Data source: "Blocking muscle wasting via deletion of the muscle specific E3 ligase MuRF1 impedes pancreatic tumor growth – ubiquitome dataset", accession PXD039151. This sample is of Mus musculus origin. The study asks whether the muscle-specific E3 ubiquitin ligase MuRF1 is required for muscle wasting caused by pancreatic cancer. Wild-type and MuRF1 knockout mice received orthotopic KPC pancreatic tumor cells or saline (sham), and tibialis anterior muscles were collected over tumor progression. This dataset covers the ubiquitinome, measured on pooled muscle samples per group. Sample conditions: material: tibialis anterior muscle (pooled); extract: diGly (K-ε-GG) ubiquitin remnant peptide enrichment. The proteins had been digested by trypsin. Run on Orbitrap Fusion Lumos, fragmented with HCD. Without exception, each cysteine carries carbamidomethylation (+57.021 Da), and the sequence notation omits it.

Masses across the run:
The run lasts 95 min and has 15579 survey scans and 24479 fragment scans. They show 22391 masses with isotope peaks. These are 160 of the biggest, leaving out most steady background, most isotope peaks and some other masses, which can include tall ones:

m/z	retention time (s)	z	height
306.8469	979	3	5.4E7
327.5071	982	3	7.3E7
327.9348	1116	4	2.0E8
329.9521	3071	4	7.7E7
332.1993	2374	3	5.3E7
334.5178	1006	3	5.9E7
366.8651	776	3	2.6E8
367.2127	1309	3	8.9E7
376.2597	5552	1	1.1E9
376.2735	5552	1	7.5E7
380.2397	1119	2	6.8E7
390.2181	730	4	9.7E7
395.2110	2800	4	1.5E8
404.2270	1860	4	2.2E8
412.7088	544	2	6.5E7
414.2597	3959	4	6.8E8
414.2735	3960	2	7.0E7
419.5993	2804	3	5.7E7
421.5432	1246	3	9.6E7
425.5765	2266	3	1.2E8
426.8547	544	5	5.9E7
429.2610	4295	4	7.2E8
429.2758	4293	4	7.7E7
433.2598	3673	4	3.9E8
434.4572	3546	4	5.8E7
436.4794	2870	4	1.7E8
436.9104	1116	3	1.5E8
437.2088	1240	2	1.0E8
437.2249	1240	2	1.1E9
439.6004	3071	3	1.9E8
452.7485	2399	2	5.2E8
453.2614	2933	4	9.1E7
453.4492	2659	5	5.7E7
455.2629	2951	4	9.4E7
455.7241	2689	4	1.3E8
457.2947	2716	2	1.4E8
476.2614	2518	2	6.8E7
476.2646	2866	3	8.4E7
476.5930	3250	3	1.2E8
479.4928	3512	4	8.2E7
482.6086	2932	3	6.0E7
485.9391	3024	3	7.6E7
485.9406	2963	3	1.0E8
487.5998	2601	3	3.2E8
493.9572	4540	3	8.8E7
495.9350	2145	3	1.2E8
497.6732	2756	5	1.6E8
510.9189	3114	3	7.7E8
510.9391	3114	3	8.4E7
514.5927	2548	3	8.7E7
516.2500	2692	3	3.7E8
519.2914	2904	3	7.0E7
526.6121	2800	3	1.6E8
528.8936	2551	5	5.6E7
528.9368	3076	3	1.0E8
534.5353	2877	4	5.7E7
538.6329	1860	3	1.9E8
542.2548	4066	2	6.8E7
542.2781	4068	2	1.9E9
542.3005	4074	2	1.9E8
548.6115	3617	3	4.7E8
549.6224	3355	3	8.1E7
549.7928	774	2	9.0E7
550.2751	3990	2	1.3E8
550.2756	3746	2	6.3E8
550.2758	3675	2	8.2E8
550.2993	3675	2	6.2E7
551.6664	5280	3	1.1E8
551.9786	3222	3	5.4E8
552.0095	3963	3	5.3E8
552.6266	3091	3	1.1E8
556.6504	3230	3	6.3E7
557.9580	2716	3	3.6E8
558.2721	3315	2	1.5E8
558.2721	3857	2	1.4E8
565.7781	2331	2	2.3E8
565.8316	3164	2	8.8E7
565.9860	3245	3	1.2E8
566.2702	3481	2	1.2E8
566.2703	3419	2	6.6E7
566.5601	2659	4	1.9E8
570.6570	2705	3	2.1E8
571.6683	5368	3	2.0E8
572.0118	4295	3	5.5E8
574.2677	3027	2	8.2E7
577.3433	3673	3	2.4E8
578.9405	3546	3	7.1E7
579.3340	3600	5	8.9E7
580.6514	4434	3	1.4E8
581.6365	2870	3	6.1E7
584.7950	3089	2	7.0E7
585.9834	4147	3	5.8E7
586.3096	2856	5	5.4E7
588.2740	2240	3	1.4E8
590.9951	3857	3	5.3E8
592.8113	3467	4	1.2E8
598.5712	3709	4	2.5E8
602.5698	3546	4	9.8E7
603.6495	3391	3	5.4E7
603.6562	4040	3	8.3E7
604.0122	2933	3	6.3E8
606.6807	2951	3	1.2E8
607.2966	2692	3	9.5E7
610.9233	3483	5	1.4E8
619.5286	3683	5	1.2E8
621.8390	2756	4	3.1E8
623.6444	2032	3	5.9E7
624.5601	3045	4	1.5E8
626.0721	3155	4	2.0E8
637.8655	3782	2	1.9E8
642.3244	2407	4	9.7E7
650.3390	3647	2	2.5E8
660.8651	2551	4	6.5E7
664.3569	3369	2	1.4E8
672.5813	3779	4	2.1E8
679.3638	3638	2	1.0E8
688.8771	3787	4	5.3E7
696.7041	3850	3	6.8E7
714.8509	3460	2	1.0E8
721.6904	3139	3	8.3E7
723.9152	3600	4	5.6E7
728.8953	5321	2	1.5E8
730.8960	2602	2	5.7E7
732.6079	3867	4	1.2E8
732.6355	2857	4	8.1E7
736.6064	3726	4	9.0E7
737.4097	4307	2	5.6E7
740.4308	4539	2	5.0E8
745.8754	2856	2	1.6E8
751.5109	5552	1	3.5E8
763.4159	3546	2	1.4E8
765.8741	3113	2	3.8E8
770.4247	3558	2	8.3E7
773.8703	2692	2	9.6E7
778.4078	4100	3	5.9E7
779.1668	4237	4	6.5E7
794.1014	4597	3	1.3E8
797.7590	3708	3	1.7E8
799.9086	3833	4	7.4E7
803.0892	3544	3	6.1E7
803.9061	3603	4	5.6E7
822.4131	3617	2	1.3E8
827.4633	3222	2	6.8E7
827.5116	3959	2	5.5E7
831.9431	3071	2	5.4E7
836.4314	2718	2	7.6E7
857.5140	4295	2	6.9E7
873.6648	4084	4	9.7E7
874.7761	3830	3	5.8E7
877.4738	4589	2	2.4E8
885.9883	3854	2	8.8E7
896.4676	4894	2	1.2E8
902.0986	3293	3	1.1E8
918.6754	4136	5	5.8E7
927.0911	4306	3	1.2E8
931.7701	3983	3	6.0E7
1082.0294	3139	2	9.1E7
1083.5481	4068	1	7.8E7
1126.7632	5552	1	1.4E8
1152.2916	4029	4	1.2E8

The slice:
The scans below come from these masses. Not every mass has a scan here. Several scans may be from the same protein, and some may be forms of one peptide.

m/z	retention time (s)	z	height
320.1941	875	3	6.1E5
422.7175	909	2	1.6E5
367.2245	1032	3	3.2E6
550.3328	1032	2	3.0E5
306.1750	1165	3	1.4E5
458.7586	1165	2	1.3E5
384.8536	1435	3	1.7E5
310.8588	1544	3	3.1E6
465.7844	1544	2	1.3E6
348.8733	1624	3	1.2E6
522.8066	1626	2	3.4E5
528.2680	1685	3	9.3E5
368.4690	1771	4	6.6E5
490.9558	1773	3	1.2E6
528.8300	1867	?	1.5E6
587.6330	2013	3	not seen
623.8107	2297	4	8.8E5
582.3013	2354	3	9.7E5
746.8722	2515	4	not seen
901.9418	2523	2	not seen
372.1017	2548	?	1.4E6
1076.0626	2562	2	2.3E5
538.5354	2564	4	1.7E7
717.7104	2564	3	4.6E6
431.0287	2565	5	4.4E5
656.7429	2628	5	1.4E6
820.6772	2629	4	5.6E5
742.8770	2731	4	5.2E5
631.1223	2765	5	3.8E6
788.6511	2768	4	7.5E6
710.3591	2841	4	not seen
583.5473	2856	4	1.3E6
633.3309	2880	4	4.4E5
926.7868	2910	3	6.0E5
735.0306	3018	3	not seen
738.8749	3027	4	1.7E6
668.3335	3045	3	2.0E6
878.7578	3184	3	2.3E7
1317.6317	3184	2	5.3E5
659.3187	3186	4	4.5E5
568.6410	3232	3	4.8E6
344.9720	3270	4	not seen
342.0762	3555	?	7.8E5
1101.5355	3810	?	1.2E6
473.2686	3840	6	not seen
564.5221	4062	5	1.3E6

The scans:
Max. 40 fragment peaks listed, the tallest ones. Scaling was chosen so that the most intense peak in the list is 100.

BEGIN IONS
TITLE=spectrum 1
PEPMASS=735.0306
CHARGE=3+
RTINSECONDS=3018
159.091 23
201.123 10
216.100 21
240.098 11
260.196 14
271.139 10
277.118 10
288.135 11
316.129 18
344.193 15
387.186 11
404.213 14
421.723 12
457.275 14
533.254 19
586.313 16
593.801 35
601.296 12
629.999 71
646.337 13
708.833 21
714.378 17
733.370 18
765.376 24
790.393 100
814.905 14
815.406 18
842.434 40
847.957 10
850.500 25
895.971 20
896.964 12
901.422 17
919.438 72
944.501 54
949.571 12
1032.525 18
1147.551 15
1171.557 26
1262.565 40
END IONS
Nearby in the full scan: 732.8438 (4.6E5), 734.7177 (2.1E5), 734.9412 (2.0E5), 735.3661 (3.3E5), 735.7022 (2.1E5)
Peak assignments:
404.213: y3
533.254: y4
646.337: y5
733.370: y6
790.393: y7
919.438: y8
1032.525: y9
1147.551: y10
1262.565: y11
344.193: b2
457.275: b3
586.313: b4
714.378: b5
842.434: b6
421.723: b6^2
1171.557: b9
387.186: y3-NH3
901.422: y8-H2O
201.123: internal SL
Best candidate: TK(gg)LEQQVDDLEGSLEQEK (99%)
Source protein: Myosin-4 (Myh4, Q5SX39) (or a close relative)

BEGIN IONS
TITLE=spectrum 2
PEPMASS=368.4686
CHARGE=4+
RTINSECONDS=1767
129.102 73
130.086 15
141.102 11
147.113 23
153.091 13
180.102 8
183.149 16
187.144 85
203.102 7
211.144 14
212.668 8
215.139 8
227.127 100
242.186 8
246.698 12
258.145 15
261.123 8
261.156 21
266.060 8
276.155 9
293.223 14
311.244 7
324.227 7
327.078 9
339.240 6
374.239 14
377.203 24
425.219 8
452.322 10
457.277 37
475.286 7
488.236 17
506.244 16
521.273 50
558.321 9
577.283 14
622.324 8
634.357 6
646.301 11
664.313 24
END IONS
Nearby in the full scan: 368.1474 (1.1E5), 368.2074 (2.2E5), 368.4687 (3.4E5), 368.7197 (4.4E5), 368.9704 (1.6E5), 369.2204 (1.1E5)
Peak assignments:
147.113: y1
276.155: y2
377.203: y3
506.244: y4
577.283: y5
664.313: y6
242.186: b2
339.240: b3
452.322: b4
129.102: y1-H2O
130.086: y1-NH3
258.145: y2-H2O
180.102: y3-H2O^2
488.236: y4-H2O
646.301: y6-H2O
311.244: a3
324.227: internal PLL
Best candidate: IKPLLK(gg)SAETEK (95%)
Source protein: Myosin-4 (Myh4, Q5SX39) (or a close relative)
Probable co-eluting peptide: TIM(ox)IGGK, charge 2, m/z 368.21; its peaks: b2 215.139, y3 261.156, y4 374.239, y5 521.273, y6 634.357

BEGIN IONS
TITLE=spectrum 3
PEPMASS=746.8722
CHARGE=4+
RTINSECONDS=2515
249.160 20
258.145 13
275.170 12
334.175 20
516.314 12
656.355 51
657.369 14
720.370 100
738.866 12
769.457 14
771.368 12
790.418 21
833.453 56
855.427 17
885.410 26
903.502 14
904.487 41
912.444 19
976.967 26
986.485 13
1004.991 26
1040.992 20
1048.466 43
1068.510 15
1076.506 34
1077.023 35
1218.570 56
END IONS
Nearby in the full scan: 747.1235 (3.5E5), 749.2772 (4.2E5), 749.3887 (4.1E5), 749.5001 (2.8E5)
Peak assignments:
275.170: y2
516.314: y4
720.370: y6
833.453: y7
904.487: y8
790.418: b13^2
912.444: b15^2
976.967: b16^2
1040.992: b17^2
1076.506: b18^2
258.145: y2-NH3
769.457: y7-CH4SO
Best candidate: KKEFEM(ox)SNLQSKIEDEQALGM(ox)QLQK (90%)
Source protein: Myosin-4 (Myh4, Q5SX39) (or a close relative)

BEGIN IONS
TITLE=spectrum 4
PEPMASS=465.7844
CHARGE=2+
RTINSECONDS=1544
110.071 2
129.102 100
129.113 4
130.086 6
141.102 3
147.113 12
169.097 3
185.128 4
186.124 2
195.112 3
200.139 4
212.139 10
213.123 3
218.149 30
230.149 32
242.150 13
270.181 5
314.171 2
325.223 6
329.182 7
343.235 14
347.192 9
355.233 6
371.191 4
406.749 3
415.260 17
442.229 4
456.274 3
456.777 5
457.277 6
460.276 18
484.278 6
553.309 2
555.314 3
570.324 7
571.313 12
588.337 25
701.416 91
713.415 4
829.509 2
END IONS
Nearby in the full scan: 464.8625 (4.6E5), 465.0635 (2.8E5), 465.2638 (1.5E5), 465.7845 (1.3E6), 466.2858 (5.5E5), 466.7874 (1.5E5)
Peak assignments:
147.113: y1
218.149: y2
347.192: y3
460.276: y4
588.337: y5
701.416: y6
829.509: y7
415.260: y7^2
230.149: b2
343.235: b3
713.415: b6
129.102: y1-H2O
130.086: y1-NH3
200.139: y2-H2O
329.182: y3-H2O
570.324: y5-H2O
571.313: y5-NH3
406.749: y7-NH3^2
212.139: b2-H2O
213.123: b2-NH3
325.223: b3-H2O
456.777: precursor-H2O^2
242.150: internal IQ
314.171: internal LEA
355.233: internal IQL
371.191: internal QLE
442.229: internal QLEA
484.278: internal IQLE
457.277: precursor-H2O^2 13C
Best candidate: TKIQLEAK (99%)
Source protein: Myosin-4 (Myh4, Q5SX39) (or a close relative)

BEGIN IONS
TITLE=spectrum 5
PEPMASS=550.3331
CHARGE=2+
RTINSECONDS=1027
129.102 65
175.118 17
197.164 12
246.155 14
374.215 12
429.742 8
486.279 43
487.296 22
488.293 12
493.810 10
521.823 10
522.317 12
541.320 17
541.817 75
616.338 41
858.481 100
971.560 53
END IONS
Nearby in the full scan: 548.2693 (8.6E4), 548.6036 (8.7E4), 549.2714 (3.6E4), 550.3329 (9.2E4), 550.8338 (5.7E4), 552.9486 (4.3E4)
Peak assignments:
175.118: y1
246.155: y2
374.215: y3
487.296: y4
616.338: y5
858.481: y6
429.742: y6^2
971.560: y7
486.279: y7^2
541.320: precursor-H2O^2
541.817: precursor-NH3^2
Best candidate: KIK(gg)ELQAR (50%); KLK(gg)ELQAR (50%)
I/L variants: identical fragment masses.
Source protein: Myosin-4 (Myh4, Q5SX39) (or a close relative)

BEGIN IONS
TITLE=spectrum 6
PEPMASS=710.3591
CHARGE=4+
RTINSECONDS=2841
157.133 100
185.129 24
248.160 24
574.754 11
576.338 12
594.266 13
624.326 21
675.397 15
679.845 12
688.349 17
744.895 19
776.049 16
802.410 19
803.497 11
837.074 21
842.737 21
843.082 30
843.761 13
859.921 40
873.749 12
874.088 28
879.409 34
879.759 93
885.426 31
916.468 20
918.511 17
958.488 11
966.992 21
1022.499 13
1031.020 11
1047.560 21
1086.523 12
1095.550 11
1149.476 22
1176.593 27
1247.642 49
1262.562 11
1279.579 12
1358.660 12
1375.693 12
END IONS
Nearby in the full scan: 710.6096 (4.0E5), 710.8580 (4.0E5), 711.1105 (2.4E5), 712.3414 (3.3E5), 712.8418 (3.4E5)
Peak assignments:
248.160: y2
576.338: y5
675.397: y6
803.497: y7
918.511: y8
1047.560: y9
1176.593: y10
1247.642: y11
624.326: y11^2
1375.693: y12
688.349: y12^2
744.895: y13^2
802.410: y14^2
859.921: y15^2
916.468: y16^2
966.992: y17^2
1031.020: y18^2
776.049: y20^3
842.737: y22^3
885.426: y23^3
185.129: b2
1358.660: y12-NH3
679.845: y12-NH3^2
958.488: y17-NH3^2
1022.499: y18-NH3^2
1086.523: y19-NH3^2
157.133: a2
Best candidate: ALQEAHQQTLDDLQAEEDKVNTLTK (99%)
Source protein: Myosin-4 (Myh4, Q5SX39) (or a close relative)

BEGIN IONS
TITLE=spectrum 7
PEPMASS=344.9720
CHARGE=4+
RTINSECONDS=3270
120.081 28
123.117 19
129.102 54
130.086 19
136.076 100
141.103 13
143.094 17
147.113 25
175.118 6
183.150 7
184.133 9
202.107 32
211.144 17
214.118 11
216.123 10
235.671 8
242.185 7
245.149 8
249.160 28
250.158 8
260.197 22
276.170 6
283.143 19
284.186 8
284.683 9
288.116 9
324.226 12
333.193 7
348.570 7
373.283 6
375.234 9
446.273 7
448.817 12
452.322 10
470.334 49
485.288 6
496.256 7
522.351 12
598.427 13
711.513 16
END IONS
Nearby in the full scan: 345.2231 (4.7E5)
Peak assignments:
147.113: y1
260.197: y2
373.283: y3
470.334: y4
235.671: y4^2
598.427: y5
711.513: y6
129.102: y1-H2O
130.086: y1-NH3
242.185: y2-H2O
452.322: y4-H2O
249.160: a2
183.150: internal PL-CO
211.144: internal PL
324.226: internal PLL
120.081: imm(F)
136.076: imm(Y)
Best candidate: LYFK(gg)IKPLLK (98%)
Source protein: Myosin-4 (Myh4, Q5SX39) (or a close relative)

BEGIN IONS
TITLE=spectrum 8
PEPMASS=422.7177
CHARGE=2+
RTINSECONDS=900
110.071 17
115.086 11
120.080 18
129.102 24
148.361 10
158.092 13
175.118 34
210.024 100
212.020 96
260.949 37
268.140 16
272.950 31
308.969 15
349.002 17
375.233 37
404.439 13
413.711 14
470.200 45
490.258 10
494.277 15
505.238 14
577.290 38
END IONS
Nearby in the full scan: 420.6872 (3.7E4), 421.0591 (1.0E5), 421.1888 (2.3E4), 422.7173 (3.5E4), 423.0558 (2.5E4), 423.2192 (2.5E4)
Peak assignments:
175.118: y1
375.233: y3
490.258: y4
577.290: y5
268.140: b2
470.200: b4
158.092: y1-NH3
413.711: precursor-H2O^2
Best candidate: (pyro)-QRSDLSR (99%)
Source protein: Myosin-4 (Myh4, Q5SX39) (or a close relative)

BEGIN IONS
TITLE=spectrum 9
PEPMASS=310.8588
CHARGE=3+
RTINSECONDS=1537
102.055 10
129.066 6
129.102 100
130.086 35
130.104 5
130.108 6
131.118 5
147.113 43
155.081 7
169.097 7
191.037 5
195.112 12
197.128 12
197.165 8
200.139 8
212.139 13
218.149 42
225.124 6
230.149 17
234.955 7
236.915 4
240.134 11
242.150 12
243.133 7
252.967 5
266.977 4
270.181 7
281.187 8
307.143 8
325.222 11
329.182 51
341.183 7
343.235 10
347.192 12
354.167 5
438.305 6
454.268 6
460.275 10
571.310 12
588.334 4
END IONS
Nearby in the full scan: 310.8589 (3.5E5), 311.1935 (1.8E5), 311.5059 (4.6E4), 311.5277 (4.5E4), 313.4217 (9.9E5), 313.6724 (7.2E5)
Same neutral mass as scan 4, in a different charge state and at about the same time. The peaks in common include scan 4's b2, b3, y1, y2, y3, y4 and y5.
Peak assignments:
147.113: y1
218.149: y2
347.192: y3
460.275: y4
588.334: y5
230.149: b2
343.235: b3
129.102: y1-H2O
130.086: y1-NH3
200.139: y2-H2O
329.182: y3-H2O
571.310: y5-NH3
212.139: b2-H2O
325.222: b3-H2O
454.268: b4-NH3
225.124: internal LE-H2O
242.150: internal IQ
243.133: internal LE
102.055: imm(E)
130.104: y1-H2O 13C
Best candidate: TKIQLEAK (99%)
Source protein: Myosin-4 (Myh4, Q5SX39) (or a close relative)

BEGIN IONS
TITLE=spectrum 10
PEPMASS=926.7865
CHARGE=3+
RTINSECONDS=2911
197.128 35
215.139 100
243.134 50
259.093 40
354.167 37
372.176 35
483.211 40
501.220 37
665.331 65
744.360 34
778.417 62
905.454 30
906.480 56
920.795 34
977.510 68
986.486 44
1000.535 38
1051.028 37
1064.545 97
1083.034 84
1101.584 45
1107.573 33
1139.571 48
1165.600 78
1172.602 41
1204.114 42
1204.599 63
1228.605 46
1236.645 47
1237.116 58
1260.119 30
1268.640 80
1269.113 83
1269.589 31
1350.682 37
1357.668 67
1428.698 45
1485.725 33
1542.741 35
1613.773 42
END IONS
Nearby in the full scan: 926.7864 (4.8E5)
Peak assignments:
665.331: y5
778.417: y6
906.480: y7
977.510: y8
1064.545: y9
1165.600: y10
1236.645: y11
1350.682: y13
1083.034: y20^2
1139.571: y21^2
1204.114: y22^2
1268.640: y23^2
243.134: b2
372.176: b3
501.220: b4
986.486: b8
1228.605: b10
1357.668: b11
1428.698: b12
1485.725: b13
1542.741: b14
1613.773: b15
1107.573: y21-CH4SO^2
1260.119: y23-NH3^2
354.167: b3-H2O
483.211: b4-H2O
215.139: a2
905.454: precursor-CH4SO^3
920.795: precursor-H2O^3
259.093: internal EE
Best candidate: ELEEISERLEEAGGATSAQIEM(ox)NKK (99%)
Source protein: Myosin-4 (Myh4, Q5SX39) (or a close relative)

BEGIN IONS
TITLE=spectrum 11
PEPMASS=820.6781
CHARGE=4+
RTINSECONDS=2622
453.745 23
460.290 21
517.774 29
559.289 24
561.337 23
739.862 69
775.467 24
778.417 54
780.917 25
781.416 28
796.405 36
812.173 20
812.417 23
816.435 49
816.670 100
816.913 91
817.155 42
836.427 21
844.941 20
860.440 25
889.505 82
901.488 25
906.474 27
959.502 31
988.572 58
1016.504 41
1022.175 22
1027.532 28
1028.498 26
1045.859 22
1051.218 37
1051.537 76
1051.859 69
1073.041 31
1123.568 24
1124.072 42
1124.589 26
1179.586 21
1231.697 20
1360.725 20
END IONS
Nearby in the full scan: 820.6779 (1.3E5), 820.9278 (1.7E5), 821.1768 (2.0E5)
Peak assignments:
460.290: y3
561.337: y4
775.467: y6
889.505: y7
988.572: y8
1231.697: y10
1360.725: y11
780.917: y13^2
844.941: y14^2
901.488: y15^2
1016.504: y17^2
1073.041: y18^2
1123.568: y19^2
1027.532: y26^3
1051.218: y27^3
778.417: b7
906.474: b8
453.745: b8^2
517.774: b9^2
739.862: b13^2
796.405: b14^2
860.440: b15^2
836.427: y14-NH3^2
559.289: b10-H2O^2
816.435: precursor-NH3^4
781.416: y13^2 13C
1124.072: y19^2 13C
Best candidate: KALQEAHQQTLDDLQAEEDKVNTLTK(gg)AK (98%)
Source protein: Myosin-4 (Myh4, Q5SX39) (or a close relative)

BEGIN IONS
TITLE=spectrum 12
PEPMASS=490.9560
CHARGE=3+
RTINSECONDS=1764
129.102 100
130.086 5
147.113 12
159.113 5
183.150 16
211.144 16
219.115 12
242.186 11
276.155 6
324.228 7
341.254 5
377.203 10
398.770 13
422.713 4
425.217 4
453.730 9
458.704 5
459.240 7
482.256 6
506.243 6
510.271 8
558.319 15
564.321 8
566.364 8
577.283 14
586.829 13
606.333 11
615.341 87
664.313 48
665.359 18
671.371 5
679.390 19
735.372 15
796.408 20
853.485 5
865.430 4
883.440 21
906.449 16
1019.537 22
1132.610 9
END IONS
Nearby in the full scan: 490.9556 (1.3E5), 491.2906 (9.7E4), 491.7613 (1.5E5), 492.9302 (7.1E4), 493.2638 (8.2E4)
The same neutral mass as scan 2, in a different charge state and at about the same time. The peaks in common include scan 2's b2, y1, y2, y3, y4, y5 and y6.
Peak assignments:
147.113: y1
276.155: y2
377.203: y3
506.243: y4
577.283: y5
664.313: y6
906.449: y7
453.730: y7^2
1019.537: y8
510.271: y8^2
1132.610: y9
615.341: y10^2
679.390: y11^2
242.186: b2
129.102: y1-H2O
130.086: y1-NH3
606.333: y10-H2O^2
183.150: internal PL-CO
211.144: internal PL
324.228: internal PLL
566.364: internal PLLK(gg)
Best candidate: IKPLLK(gg)SAETEK (99%)
Source protein: Myosin-4 (Myh4, Q5SX39) (or a close relative)

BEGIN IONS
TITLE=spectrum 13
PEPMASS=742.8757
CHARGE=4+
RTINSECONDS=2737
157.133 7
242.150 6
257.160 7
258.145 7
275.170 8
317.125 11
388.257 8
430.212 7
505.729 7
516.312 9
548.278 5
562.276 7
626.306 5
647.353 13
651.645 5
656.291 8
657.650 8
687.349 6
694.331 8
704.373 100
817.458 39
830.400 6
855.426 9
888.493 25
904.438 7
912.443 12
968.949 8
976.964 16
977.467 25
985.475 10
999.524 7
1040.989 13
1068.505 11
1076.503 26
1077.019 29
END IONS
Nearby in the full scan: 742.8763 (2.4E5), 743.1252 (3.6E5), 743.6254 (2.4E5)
Compared with scan 3, this peptide measures about 15.99 Da lighter. Shared peaks include scan 3's b15^2, b16^2, b17^2, b18^2, y2 and y4. Shifted by that mass: scan 3's y6 to 704.373, y7 to 817.458, y8 to 888.493.
Peak assignments:
275.170: y2
388.257: y3
516.312: y4
647.353: y5
704.373: y6
817.458: y7
888.493: y8
505.729: b8^2
562.276: b9^2
626.306: b10^2
912.443: b15^2
976.964: b16^2
651.645: b16^3
1040.989: b17^2
694.331: b17^3
1076.503: b18^2
257.160: y2-H2O
258.145: y2-NH3
687.349: y6-NH3
999.524: y9-NH3
242.150: internal LQ
317.125: internal GMQ
430.212: internal LGMQ
977.467: b16^2 13C
Best candidate: KKEFEM(ox)SNLQSKIEDEQALGMQLQK (99%)
Source protein: Myosin-4 (Myh4, Q5SX39) (or a close relative)

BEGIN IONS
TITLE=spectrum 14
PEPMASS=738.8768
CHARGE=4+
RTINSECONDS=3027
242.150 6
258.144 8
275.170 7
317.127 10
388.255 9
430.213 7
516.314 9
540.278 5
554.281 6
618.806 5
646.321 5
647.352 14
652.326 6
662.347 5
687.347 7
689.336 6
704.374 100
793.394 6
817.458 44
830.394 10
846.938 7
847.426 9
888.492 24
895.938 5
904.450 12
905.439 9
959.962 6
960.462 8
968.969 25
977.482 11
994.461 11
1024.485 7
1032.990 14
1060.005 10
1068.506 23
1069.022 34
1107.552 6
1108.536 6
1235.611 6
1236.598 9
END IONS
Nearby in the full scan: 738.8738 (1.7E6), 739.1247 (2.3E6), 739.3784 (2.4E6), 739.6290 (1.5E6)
Against scan 13, the neutral mass is about 16.00 Da lighter. The peaks in common include scan 13's y2, y3, y4, y5, y6, y7 and y8. Moved by the same mass, divided by the ion's charge: scan 13's b9^2 to 554.281, b15^2 to 904.450, b16^2 to 968.969, b16^3 to 646.321, b17^2 to 1032.990.
Peak assignments:
275.170: y2
388.255: y3
516.314: y4
647.352: y5
704.374: y6
817.458: y7
888.492: y8
662.347: b5
793.394: b6
994.461: b8
1107.552: b9
554.281: b9^2
1235.611: b10
846.938: b14^2
904.450: b15^2
968.969: b16^2
646.321: b16^3
1032.990: b17^2
1068.506: b18^2
258.144: y2-NH3
687.347: y6-NH3
895.938: b15-NH3^2
959.962: b16-H2O^2
960.462: b16-NH3^2
1024.485: b17-NH3^2
1060.005: b18-NH3^2
242.150: internal LQ
317.127: internal GMQ
430.213: internal LGMQ
Best candidate: KKEFEMSNLQSKIEDEQALGMQLQK (99%)
Source protein: Myosin-4 (Myh4, Q5SX39) (or a close relative)

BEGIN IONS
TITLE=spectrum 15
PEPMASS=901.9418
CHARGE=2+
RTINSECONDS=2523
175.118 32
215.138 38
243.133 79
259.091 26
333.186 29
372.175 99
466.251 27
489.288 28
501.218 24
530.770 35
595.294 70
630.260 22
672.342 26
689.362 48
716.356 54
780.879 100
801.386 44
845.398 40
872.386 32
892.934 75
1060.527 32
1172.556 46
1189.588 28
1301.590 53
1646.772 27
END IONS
Peak assignments:
175.118: y1
333.186: y3
489.288: y4
689.362: y6
466.251: y8^2
1060.527: y9
530.770: y9^2
1189.588: y10
595.294: y10^2
716.356: y12^2
780.879: y13^2
845.398: y14^2
243.133: b2
372.175: b3
872.386: b7
672.342: y6-NH3
801.386: y7-NH3
1172.556: y10-NH3
1301.590: y11-NH3
215.138: a2
892.934: precursor-H2O^2
259.091: internal EE
501.218: internal EELE
Best candidate: IEELEEEIEAERASR (99%)
Source protein: Myosin-4 (Myh4, Q5SX39) (or a close relative)

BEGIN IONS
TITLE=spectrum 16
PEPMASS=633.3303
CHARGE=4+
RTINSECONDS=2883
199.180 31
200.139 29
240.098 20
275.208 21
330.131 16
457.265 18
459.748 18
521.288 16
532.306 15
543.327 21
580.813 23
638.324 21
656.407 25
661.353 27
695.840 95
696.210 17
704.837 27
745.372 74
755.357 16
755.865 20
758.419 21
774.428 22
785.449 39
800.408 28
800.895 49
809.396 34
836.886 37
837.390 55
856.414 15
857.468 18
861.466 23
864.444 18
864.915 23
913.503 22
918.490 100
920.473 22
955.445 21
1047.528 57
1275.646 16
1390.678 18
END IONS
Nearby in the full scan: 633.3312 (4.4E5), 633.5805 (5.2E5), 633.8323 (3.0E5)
Peak assignments:
275.208: y2
532.306: y4
661.353: y5
774.428: y6
861.466: y7
918.490: y8
459.748: y8^2
1047.528: y9
580.813: y10^2
1275.646: y11
638.324: y11^2
1390.678: y12
695.840: y12^2
745.372: y13^2
809.396: y14^2
200.139: b2
543.327: b4
656.407: b5
785.449: b6
913.503: b7
457.265: b7^2
521.288: b8^2
800.408: y14-H2O^2
800.895: y14-NH3^2
864.915: y15-NH3^2
330.131: internal VDD
Best candidate: AKTK(gg)LEQQVDDLEGSLEQEKK (90%); AK(gg)TKLEQQVDDLEGSLEQEKK (5%)
The doubt is over which residue is modified.
Source protein: Myosin-4 (Myh4, Q5SX39) (or a close relative)

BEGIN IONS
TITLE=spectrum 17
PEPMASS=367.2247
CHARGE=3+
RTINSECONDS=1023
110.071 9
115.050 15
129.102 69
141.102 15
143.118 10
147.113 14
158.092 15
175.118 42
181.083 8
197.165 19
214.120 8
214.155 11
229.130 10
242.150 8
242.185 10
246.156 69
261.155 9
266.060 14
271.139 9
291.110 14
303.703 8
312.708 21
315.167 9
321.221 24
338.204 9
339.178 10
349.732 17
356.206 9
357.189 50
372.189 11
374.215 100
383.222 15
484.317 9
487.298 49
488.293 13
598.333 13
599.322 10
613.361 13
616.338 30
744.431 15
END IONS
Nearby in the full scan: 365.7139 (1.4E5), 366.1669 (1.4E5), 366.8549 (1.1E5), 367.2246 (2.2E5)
Peak assignments:
175.118: y1
246.156: y2
374.215: y3
487.298: y4
616.338: y5
242.185: b2
484.317: b3
613.361: b4
158.092: y1-NH3
229.130: y2-NH3
357.189: y3-NH3
598.333: y5-H2O
599.322: y5-NH3
214.155: internal LQ-CO
242.150: internal LQ
372.189: internal K(gg)E
Best candidate: KIK(gg)ELQAR (50%); KLK(gg)ELQAR (50%)
I/L variants: identical fragment masses.
Source protein: Myosin-4 (Myh4, Q5SX39) (or a close relative)

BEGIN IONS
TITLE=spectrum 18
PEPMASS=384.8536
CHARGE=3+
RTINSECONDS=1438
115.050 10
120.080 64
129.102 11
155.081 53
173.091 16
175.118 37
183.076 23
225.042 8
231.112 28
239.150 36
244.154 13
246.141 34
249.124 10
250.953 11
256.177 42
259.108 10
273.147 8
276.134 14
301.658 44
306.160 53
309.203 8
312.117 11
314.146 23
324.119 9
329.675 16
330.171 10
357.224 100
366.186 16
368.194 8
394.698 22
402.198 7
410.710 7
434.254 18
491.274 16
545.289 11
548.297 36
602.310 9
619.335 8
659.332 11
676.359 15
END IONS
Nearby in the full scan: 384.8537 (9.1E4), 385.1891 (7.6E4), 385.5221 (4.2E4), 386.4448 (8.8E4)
Peak assignments:
175.118: y1
306.160: y2
548.297: y3
676.359: y4
659.332: y4-NH3
330.171: y4-NH3^2
183.076: b2-H2O
312.117: b3-H2O
173.091: a2
120.080: imm(F)
Best candidate: EAEFQK(gg)MR (85%); another sequence or form (15%)
Source protein: Myosin-4 (Myh4, Q5SX39) (or a close relative)

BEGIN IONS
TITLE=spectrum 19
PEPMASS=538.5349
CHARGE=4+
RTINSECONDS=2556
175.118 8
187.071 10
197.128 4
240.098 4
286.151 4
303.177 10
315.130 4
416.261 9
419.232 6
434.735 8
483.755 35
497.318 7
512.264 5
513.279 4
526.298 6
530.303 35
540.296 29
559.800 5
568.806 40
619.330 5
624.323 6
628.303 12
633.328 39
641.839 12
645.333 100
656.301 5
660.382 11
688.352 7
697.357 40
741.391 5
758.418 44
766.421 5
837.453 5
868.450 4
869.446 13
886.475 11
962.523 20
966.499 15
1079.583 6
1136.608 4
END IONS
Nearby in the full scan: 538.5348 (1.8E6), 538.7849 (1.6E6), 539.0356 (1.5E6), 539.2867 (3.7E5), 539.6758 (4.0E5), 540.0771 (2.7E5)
Peak assignments:
175.118: y1
303.177: y2
416.261: y3
530.303: y4
645.333: y5
758.418: y6
886.475: y7
766.421: b7
837.453: b8
419.232: b8^2
966.499: b9
483.755: b9^2
1079.583: b10
540.296: b10^2
1136.608: b11
568.806: b11^2
633.328: b12^2
697.357: b13^2
286.151: y2-NH3
513.279: y4-NH3
628.303: y5-NH3
741.391: y6-NH3
869.446: y7-NH3
434.735: y7-H2O^2
559.800: b11-H2O^2
624.323: b12-H2O^2
688.352: b13-H2O^2
187.071: internal AD
315.130: internal GEQ
Best candidate: KKHADSVAELGEQIDNLQR (99%)
Source protein: Myosin-4 (Myh4, Q5SX39) (or a close relative)

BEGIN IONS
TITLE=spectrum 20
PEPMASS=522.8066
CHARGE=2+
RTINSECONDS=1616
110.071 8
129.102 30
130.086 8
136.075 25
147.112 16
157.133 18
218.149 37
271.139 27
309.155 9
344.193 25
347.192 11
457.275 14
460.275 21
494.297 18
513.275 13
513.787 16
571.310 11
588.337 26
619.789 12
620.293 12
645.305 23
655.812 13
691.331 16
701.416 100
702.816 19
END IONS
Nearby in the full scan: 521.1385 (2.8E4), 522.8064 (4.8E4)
Compared with scan 9, this peptide measures about 114.04 Da heavier. Recurring here: that scan's y1, y2, y3, y4 and y5. Shifted by that mass: scan 9's b2 to 344.193, b3 to 457.275.
Peak assignments:
147.112: y1
218.149: y2
347.192: y3
460.275: y4
588.337: y5
701.416: y6
344.193: b2
457.275: b3
129.102: y1-H2O
130.086: y1-NH3
571.310: y5-NH3
Best candidate: TK(gg)IQLEAK (99%)
Source protein: Myosin-4 (Myh4, Q5SX39) (or a close relative)

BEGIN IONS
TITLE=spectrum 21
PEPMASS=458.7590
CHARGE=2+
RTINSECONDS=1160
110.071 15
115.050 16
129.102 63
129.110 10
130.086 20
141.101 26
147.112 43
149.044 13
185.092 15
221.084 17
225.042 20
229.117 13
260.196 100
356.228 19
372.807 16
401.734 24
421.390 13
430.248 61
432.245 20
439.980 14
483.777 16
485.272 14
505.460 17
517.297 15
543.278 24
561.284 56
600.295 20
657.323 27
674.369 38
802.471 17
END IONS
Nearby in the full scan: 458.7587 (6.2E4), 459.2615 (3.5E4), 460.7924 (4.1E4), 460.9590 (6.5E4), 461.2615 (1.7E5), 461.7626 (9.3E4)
Peak assignments:
147.112: y1
260.196: y2
432.245: y4
561.284: y5
674.369: y6
356.228: b2
485.272: b3
657.323: b5
129.102: y1-H2O
130.086: y1-NH3
543.278: y5-H2O
229.117: internal DL
Best candidate: K(gg)LEGDLK (99%)
Source protein: Myosin-4 (Myh4, Q5SX39) (or a close relative)

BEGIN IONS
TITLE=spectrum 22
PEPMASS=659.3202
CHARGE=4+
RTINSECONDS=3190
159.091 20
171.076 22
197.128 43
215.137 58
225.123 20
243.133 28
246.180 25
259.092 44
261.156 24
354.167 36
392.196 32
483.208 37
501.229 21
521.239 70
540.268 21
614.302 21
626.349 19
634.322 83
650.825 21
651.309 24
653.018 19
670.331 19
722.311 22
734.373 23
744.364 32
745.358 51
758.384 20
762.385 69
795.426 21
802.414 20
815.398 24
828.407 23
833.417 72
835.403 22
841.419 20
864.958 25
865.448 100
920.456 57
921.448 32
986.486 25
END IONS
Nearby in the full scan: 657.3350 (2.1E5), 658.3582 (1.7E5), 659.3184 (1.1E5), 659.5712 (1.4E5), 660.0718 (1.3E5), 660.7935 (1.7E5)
Against scan 10, the neutral mass is about 144.09 Da lighter. Recurring here: that scan's b2, b4 and b8. Moved by the same mass: scan 10's y5 to 521.239 (y4 here), y6 to 634.322 (y5 here), y7 to 762.385 (y6 here), y8 to 833.417 (y7 here), y9 to 920.456 (y8 here).
Peak assignments:
261.156: y2
392.196: y3
521.239: y4
634.322: y5
762.385: y6
833.417: y7
920.456: y8
243.133: b2
501.229: b4
614.302: b5
986.486: b8
744.364: y6-H2O
745.358: y6-NH3
815.398: y7-H2O
225.123: b2-H2O
354.167: b3-H2O
483.208: b4-H2O
670.331: b11-H2O^2
215.137: a2
259.092: internal EE
Best candidate: ELEEISERLEEAGGATSAQIEMNK (90%)
Source protein: Myosin-4 (Myh4, Q5SX39) (or a close relative)

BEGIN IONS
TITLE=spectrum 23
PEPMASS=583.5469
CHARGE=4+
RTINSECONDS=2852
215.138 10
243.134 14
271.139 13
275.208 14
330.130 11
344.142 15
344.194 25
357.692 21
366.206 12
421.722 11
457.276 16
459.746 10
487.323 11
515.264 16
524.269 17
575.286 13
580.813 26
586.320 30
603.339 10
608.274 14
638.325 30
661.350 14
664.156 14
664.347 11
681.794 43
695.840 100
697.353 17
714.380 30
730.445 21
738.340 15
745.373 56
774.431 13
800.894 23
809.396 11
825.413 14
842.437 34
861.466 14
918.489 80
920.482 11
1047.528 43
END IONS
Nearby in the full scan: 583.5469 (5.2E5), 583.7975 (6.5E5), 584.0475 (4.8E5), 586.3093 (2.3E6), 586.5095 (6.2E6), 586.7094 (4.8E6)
Against scan 1, the neutral mass is about 128.09 Da heavier. Recurring here: that scan's b2, b3, b4, b5, b6 and b6^2. Shifted by that mass: that scan's y4 to 661.350 (y5 here), y5 to 774.431 (y6 here), y6 to 861.466 (y7 here), y7 to 918.489 (y8 here), y8 to 1047.528 (y9 here).
Peak assignments:
275.208: y2
661.350: y5
774.431: y6
861.466: y7
918.489: y8
459.746: y8^2
1047.528: y9
524.269: y9^2
580.813: y10^2
638.325: y11^2
695.840: y12^2
745.373: y13^2
809.396: y14^2
344.194: b2
457.276: b3
586.320: b4
714.380: b5
357.692: b5^2
842.437: b6
421.722: b6^2
515.264: y9-H2O^2
800.894: y14-NH3^2
697.353: b5-NH3
825.413: b6-NH3
215.138: internal LE-CO
243.134: internal LE
330.130: internal VDD
344.142: internal DDL
Best candidate: TK(gg)LEQQVDDLEGSLEQEKK (99%)
Source protein: Myosin-4 (Myh4, Q5SX39) (or a close relative)

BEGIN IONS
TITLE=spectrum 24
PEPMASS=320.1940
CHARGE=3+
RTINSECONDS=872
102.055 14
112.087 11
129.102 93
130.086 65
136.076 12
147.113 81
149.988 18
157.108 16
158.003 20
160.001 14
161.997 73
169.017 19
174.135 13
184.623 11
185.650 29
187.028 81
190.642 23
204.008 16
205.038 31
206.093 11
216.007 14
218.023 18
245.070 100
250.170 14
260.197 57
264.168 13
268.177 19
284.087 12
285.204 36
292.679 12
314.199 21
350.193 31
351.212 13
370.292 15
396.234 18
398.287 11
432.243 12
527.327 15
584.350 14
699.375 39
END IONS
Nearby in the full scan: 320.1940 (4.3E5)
Against scan 21, the neutral mass is about 42.06 Da heavier. Recurring here: scan 21's y1, y2 and y4. Shifted by that mass: that scan's b2 to 398.287 (b3 here), b3 to 527.327 (b4 here), b5 to 699.375 (b6 here).
Peak assignments:
147.113: y1
260.197: y2
432.243: y4
285.204: b2
398.287: b3
527.327: b4
264.168: b4^2
584.350: b5
292.679: b5^2
699.375: b6
350.193: b6^2
129.102: y1-H2O
130.086: y1-NH3
268.177: b2-NH3
190.642: b3-H2O^2
370.292: a3
102.055: imm(E)
112.087: imm(R-NH3)
Best candidate: RKLEGDLK (99%)
Source protein: Myosin-4 (Myh4, Q5SX39) (or a close relative)

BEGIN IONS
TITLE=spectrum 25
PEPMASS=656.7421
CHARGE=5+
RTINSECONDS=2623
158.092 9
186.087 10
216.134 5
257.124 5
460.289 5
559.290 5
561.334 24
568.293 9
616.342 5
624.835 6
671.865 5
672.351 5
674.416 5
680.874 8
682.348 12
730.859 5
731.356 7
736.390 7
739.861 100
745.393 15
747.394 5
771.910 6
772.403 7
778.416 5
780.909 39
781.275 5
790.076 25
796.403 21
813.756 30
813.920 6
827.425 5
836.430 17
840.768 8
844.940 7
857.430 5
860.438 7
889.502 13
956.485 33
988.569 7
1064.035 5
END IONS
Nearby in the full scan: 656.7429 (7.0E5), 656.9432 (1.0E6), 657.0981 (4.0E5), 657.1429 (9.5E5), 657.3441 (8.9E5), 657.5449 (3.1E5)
The same neutral mass as scan 11, at another charge and at about the same time. Shared peaks include that scan's b14^2, b15^2, y3, y4, y7, y8, y13^2 and y14^2.
Peak assignments:
460.289: y3
561.334: y4
674.416: y5
889.502: y7
988.569: y8
680.874: y11^2
745.393: y12^2
780.909: y13^2
844.940: y14^2
778.416: b7
568.293: b10^2
624.835: b11^2
682.348: b12^2
739.861: b13^2
796.403: b14^2
860.438: b15^2
671.865: y11-H2O^2
672.351: y11-NH3^2
736.390: y12-H2O^2
771.910: y13-H2O^2
772.403: y13-NH3^2
836.430: y14-NH3^2
1064.035: y18-H2O^2
559.290: b10-H2O^2
730.859: b13-H2O^2
731.356: b13-NH3^2
257.124: internal QQ
Best candidate: KALQEAHQQTLDDLQAEEDKVNTLTK(gg)AK (75%); KALQEAHQQTLDDLQAEEDKVNTLTKAK(gg) (25%)
The doubt is over which residue is modified.
Source protein: Myosin-4 (Myh4, Q5SX39) (or a close relative)

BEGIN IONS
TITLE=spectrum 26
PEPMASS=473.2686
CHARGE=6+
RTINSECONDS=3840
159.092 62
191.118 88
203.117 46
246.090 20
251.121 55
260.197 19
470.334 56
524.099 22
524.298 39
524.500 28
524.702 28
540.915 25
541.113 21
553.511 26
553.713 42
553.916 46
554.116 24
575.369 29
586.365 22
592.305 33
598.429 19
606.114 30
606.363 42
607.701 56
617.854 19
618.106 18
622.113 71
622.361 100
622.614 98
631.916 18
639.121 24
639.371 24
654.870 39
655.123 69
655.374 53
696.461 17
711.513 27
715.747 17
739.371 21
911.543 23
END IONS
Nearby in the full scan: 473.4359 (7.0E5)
Peak assignments:
260.197: y2
470.334: y4
598.429: y5
711.513: y6
575.369: y9^2
631.916: y10^2
191.118: a2
159.092: imm(W)
Best candidate: AFM(ox)NVKHWPWMKLYFKIKPLLK (45%); AFMNVKHWPWM(ox)KLYFKIKPLLK (40%)
The doubt is over which residue is modified.
Source protein: Myosin-4 (Myh4, Q5SX39) (or a close relative)

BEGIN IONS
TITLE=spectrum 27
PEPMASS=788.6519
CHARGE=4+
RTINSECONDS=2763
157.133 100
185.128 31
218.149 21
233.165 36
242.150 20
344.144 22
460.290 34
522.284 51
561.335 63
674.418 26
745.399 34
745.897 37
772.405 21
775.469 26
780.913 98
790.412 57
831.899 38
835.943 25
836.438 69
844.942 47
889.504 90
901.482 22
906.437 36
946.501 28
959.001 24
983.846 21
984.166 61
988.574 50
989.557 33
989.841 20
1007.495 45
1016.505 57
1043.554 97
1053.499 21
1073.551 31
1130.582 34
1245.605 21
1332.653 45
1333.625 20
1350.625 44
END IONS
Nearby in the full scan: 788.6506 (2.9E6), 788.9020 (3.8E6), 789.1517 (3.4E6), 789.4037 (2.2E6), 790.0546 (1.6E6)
Relative to scan 11, this peptide measures about 128.10 Da lighter. Shared peaks include that scan's y4, y6, y7, y8, y13^2, y14^2, y15^2 and y17^2.
Peak assignments:
218.149: y2
460.290: y3
561.335: y4
674.418: y5
775.469: y6
889.504: y7
988.574: y8
745.399: y12^2
780.913: y13^2
844.942: y14^2
901.482: y15^2
959.001: y16^2
1016.505: y17^2
989.841: y25^3
185.128: b2
906.437: b8
1007.495: b9
1350.625: b12
831.899: b15^2
772.405: y13-NH3^2
835.943: y14-H2O^2
836.438: y14-NH3^2
1333.625: b12-NH3
157.133: a2
242.150: internal LQ
344.144: internal LDD
745.897: y12^2 13C
Best candidate: ALQEAHQQTLDDLQAEEDKVNTLTK(gg)AK (98%)
Source protein: Myosin-4 (Myh4, Q5SX39) (or a close relative)

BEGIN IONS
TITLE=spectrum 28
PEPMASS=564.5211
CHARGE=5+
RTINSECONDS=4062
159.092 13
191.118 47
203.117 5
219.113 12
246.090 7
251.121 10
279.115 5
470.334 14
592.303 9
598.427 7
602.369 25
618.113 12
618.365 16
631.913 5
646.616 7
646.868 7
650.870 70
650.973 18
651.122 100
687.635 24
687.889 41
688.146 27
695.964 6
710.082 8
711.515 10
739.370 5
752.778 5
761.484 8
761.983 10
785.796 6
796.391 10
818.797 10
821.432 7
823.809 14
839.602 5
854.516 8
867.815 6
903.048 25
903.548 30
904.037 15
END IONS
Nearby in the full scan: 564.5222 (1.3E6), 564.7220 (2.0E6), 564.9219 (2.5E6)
Against scan 7, this peptide measures about 1441.71 Da heavier. Recurring here: that scan's y4, y5 and y6.
Peak assignments:
470.334: y4
598.427: y5
711.515: y6
839.602: y7
631.913: y10^2
695.964: y11^2
761.484: y12^2
854.516: y13^2
903.048: y14^2
602.369: y14^3
710.082: y16^3
752.778: y17^3
785.796: y18^3
823.809: y19^3
219.113: b2
191.118: a2
159.092: imm(W)
761.983: y12^2 13C
903.548: y14^2 13C
Best candidate: AFMNVKHWPWMKLYFKIKPLLK (99%)
Source protein: Myosin-4 (Myh4, Q5SX39) (or a close relative)

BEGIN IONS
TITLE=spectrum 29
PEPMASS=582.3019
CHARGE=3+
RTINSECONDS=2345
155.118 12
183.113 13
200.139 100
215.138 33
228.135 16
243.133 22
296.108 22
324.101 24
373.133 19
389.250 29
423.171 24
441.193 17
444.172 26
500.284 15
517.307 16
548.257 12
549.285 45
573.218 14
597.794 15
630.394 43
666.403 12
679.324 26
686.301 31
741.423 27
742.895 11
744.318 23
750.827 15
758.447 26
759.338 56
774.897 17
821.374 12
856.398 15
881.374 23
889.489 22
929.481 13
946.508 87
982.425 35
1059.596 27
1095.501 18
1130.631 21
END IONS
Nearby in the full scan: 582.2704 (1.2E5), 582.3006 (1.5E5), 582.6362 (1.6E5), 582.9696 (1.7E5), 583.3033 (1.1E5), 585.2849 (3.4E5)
Peak assignments:
389.250: y2
517.307: y3
630.394: y4
758.447: y5
889.489: y6
946.508: y7
1059.596: y8
1130.631: y9
243.133: b2
686.301: b6
856.398: b8
500.284: y3-NH3
741.423: y5-NH3
929.481: y7-NH3
215.138: a2
373.133: internal DEQ
444.172: internal DEQA
Best candidate: IEDEQALGMQLQK(gg)K (85%); IEDEQALGMQLQKK(gg) (10%)
The doubt is over which residue is modified.
Source protein: Myosin-4 (Myh4, Q5SX39) (or a close relative)

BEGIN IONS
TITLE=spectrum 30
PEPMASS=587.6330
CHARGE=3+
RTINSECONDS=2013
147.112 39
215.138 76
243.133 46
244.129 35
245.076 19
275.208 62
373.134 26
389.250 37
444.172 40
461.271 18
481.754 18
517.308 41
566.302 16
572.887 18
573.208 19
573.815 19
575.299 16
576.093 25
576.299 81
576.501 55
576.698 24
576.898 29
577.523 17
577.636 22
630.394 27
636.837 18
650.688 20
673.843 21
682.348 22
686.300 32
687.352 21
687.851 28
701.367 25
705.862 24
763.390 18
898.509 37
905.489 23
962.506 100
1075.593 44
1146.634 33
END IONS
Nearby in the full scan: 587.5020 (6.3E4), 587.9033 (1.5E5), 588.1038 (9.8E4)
Relative to scan 29, the neutral mass is about 15.99 Da heavier. Shared peaks include scan 29's b2, b6, y2, y3 and y4. Shifted by that mass: scan 29's y6 to 905.489, y7 to 962.506, y8 to 1075.593, y9 to 1146.634.
Peak assignments:
147.112: y1
389.250: y2
517.308: y3
630.394: y4
905.489: y6
962.506: y7
481.754: y7^2
1075.593: y8
1146.634: y9
573.815: y9^2
243.133: b2
686.300: b6
898.509: y7-CH4SO
215.138: a2
566.302: precursor-CH4SO^3
245.076: internal ED
373.134: internal DEQ
444.172: internal DEQA
Best candidate: IEDEQALGM(ox)QLQK(gg)K (98%)
Source protein: Myosin-4 (Myh4, Q5SX39) (or a close relative)

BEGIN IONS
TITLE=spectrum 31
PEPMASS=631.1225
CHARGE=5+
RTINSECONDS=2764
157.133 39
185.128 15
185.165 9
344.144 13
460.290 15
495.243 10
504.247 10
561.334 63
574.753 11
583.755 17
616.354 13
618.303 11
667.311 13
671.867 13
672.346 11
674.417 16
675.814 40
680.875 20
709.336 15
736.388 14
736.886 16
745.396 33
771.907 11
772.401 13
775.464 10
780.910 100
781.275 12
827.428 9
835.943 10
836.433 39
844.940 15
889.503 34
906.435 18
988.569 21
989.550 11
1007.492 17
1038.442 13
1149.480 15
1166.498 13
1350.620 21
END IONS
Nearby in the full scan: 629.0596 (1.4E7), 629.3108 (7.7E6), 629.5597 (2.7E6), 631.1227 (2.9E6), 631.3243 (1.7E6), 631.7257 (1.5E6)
The same neutral mass as scan 27, in a different charge state and at about the same time. Recurring here: scan 27's y4, y5, y6, y7, y8, y12^2, y13^2 and y14^2.
Peak assignments:
460.290: y3
561.334: y4
674.417: y5
775.464: y6
889.503: y7
988.569: y8
616.354: y10^2
680.875: y11^2
745.396: y12^2
780.910: y13^2
844.940: y14^2
185.128: b2
906.435: b8
1007.492: b9
504.247: b9^2
618.303: b11^2
1350.620: b12
675.814: b12^2
671.867: y11-H2O^2
736.388: y12-H2O^2
736.886: y12-NH3^2
771.907: y13-H2O^2
772.401: y13-NH3^2
835.943: y14-H2O^2
836.433: y14-NH3^2
495.243: b9-H2O^2
667.311: b12-NH3^2
157.133: a2
344.144: internal LDD
Best candidate: ALQEAHQQTLDDLQAEEDKVNTLTK(gg)AK (80%); ALQEAHQQTLDDLQAEEDKVNTLTKAK(gg) (20%)
The doubt is over which residue is modified.
Source protein: Myosin-4 (Myh4, Q5SX39) (or a close relative)

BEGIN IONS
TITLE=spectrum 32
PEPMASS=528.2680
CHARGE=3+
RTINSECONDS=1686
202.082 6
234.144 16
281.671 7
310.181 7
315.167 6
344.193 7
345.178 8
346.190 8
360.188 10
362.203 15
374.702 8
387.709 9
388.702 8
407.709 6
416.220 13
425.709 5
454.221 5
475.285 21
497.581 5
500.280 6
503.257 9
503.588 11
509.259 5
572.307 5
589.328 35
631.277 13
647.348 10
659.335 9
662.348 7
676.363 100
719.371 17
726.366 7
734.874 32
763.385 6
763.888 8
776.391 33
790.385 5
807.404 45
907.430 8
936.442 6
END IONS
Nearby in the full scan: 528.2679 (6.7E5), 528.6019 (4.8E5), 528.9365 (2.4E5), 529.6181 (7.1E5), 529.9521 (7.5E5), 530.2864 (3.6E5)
Peak assignments:
234.144: y2
362.203: y3
475.285: y4
589.328: y5
676.363: y6
807.404: y7
936.442: y8
500.280: b3
647.348: b4
776.391: b5
388.702: b5^2
907.430: b6
454.221: b6^2
344.193: y3-H2O
345.178: y3-NH3
572.307: y5-NH3
659.335: y6-NH3
202.082: internal SN
315.167: internal SNL
Best candidate: KK(gg)EFEMSNLQSK (55%); K(gg)KEFEMSNLQSK (40%)
The doubt is over which residue is modified.
Source protein: Myosin-4 (Myh4, Q5SX39) (or a close relative)

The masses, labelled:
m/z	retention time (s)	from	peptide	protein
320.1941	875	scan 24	RKLEGDLK	Myh4 (or a close relative)
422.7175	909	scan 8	(pyro)-QRSDLSR	Myh4 (or a close relative)
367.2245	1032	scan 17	KIK(gg)ELQAR (I or L uncertain)	Myh4 (or a close relative)
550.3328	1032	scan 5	KIK(gg)ELQAR (I or L uncertain)	Myh4 (or a close relative)
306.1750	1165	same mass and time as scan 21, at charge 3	K(gg)LEGDLK	Myh4 (or a close relative)
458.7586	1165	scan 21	K(gg)LEGDLK	Myh4 (or a close relative)
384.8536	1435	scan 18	EAEFQK(gg)MR	Myh4 (or a close relative)
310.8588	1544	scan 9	TKIQLEAK	Myh4 (or a close relative)
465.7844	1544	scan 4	TKIQLEAK	Myh4 (or a close relative)
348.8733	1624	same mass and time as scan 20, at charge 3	TK(gg)IQLEAK	Myh4 (or a close relative)
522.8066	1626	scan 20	TK(gg)IQLEAK	Myh4 (or a close relative)
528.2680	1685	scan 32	KK(gg)EFEMSNLQSK (site uncertain)	Myh4 (or a close relative)
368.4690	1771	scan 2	IKPLLK(gg)SAETEK	Myh4 (or a close relative)
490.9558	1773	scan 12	IKPLLK(gg)SAETEK	Myh4 (or a close relative)
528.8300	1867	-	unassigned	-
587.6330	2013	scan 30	IEDEQALGM(ox)QLQK(gg)K	Myh4 (or a close relative)
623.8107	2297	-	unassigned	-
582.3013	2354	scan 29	IEDEQALGMQLQK(gg)K (site uncertain)	Myh4 (or a close relative)
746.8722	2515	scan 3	KKEFEM(ox)SNLQSKIEDEQALGM(ox)QLQK	Myh4 (or a close relative)
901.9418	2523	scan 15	IEELEEEIEAERASR	Myh4 (or a close relative)
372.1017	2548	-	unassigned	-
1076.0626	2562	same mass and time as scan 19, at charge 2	KKHADSVAELGEQIDNLQR	Myh4 (or a close relative)
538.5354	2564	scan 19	KKHADSVAELGEQIDNLQR	Myh4 (or a close relative)
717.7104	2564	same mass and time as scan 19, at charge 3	KKHADSVAELGEQIDNLQR	Myh4 (or a close relative)
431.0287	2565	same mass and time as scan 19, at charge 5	KKHADSVAELGEQIDNLQR	Myh4 (or a close relative)
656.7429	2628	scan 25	KALQEAHQQTLDDLQAEEDKVNTLTK(gg)AK (site uncertain)	Myh4 (or a close relative)
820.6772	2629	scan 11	KALQEAHQQTLDDLQAEEDKVNTLTK(gg)AK	Myh4 (or a close relative)
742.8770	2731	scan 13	KKEFEM(ox)SNLQSKIEDEQALGMQLQK	Myh4 (or a close relative)
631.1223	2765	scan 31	ALQEAHQQTLDDLQAEEDKVNTLTK(gg)AK (site uncertain)	Myh4 (or a close relative)
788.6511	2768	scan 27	ALQEAHQQTLDDLQAEEDKVNTLTK(gg)AK	Myh4 (or a close relative)
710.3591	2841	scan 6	ALQEAHQQTLDDLQAEEDKVNTLTK	Myh4 (or a close relative)
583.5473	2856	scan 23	TK(gg)LEQQVDDLEGSLEQEKK	Myh4 (or a close relative)
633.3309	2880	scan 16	AKTK(gg)LEQQVDDLEGSLEQEKK (site uncertain)	Myh4 (or a close relative)
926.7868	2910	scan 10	ELEEISERLEEAGGATSAQIEM(ox)NKK	Myh4 (or a close relative)
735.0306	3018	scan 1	TK(gg)LEQQVDDLEGSLEQEK	Myh4 (or a close relative)
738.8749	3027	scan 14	KKEFEMSNLQSKIEDEQALGMQLQK	Myh4 (or a close relative)
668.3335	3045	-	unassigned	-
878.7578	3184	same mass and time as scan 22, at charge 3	ELEEISERLEEAGGATSAQIEMNK	Myh4 (or a close relative)
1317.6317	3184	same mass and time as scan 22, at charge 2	ELEEISERLEEAGGATSAQIEMNK	Myh4 (or a close relative)
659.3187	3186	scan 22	ELEEISERLEEAGGATSAQIEMNK	Myh4 (or a close relative)
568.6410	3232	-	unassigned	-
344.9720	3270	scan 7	LYFK(gg)IKPLLK	Myh4 (or a close relative)
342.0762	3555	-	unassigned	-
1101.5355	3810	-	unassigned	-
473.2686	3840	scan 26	AFM(ox)NVKHWPWMKLYFKIKPLLK (site uncertain)	Myh4 (or a close relative)
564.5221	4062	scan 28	AFMNVKHWPWMKLYFKIKPLLK	Myh4 (or a close relative)

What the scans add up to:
- Scans 1, 2, 3, 4, 5, 6, 7, 8, 9, 10, 11, 12, 13, 14, 15, 16, 17, 18, 19, 20, 21, 22, 23, 24, 25, 26, 27, 28, 29, 30, 31 and 32: 22 peptides of Myosin-4 (Myh4, Q5SX39). These scans cover residues 824-851, 915-922, 1001-1047, 1057-1064, 1086-1133, 1139-1170, 1172-1179 and 1198-1216 of its 1939 residues. Each could also come from a close relative.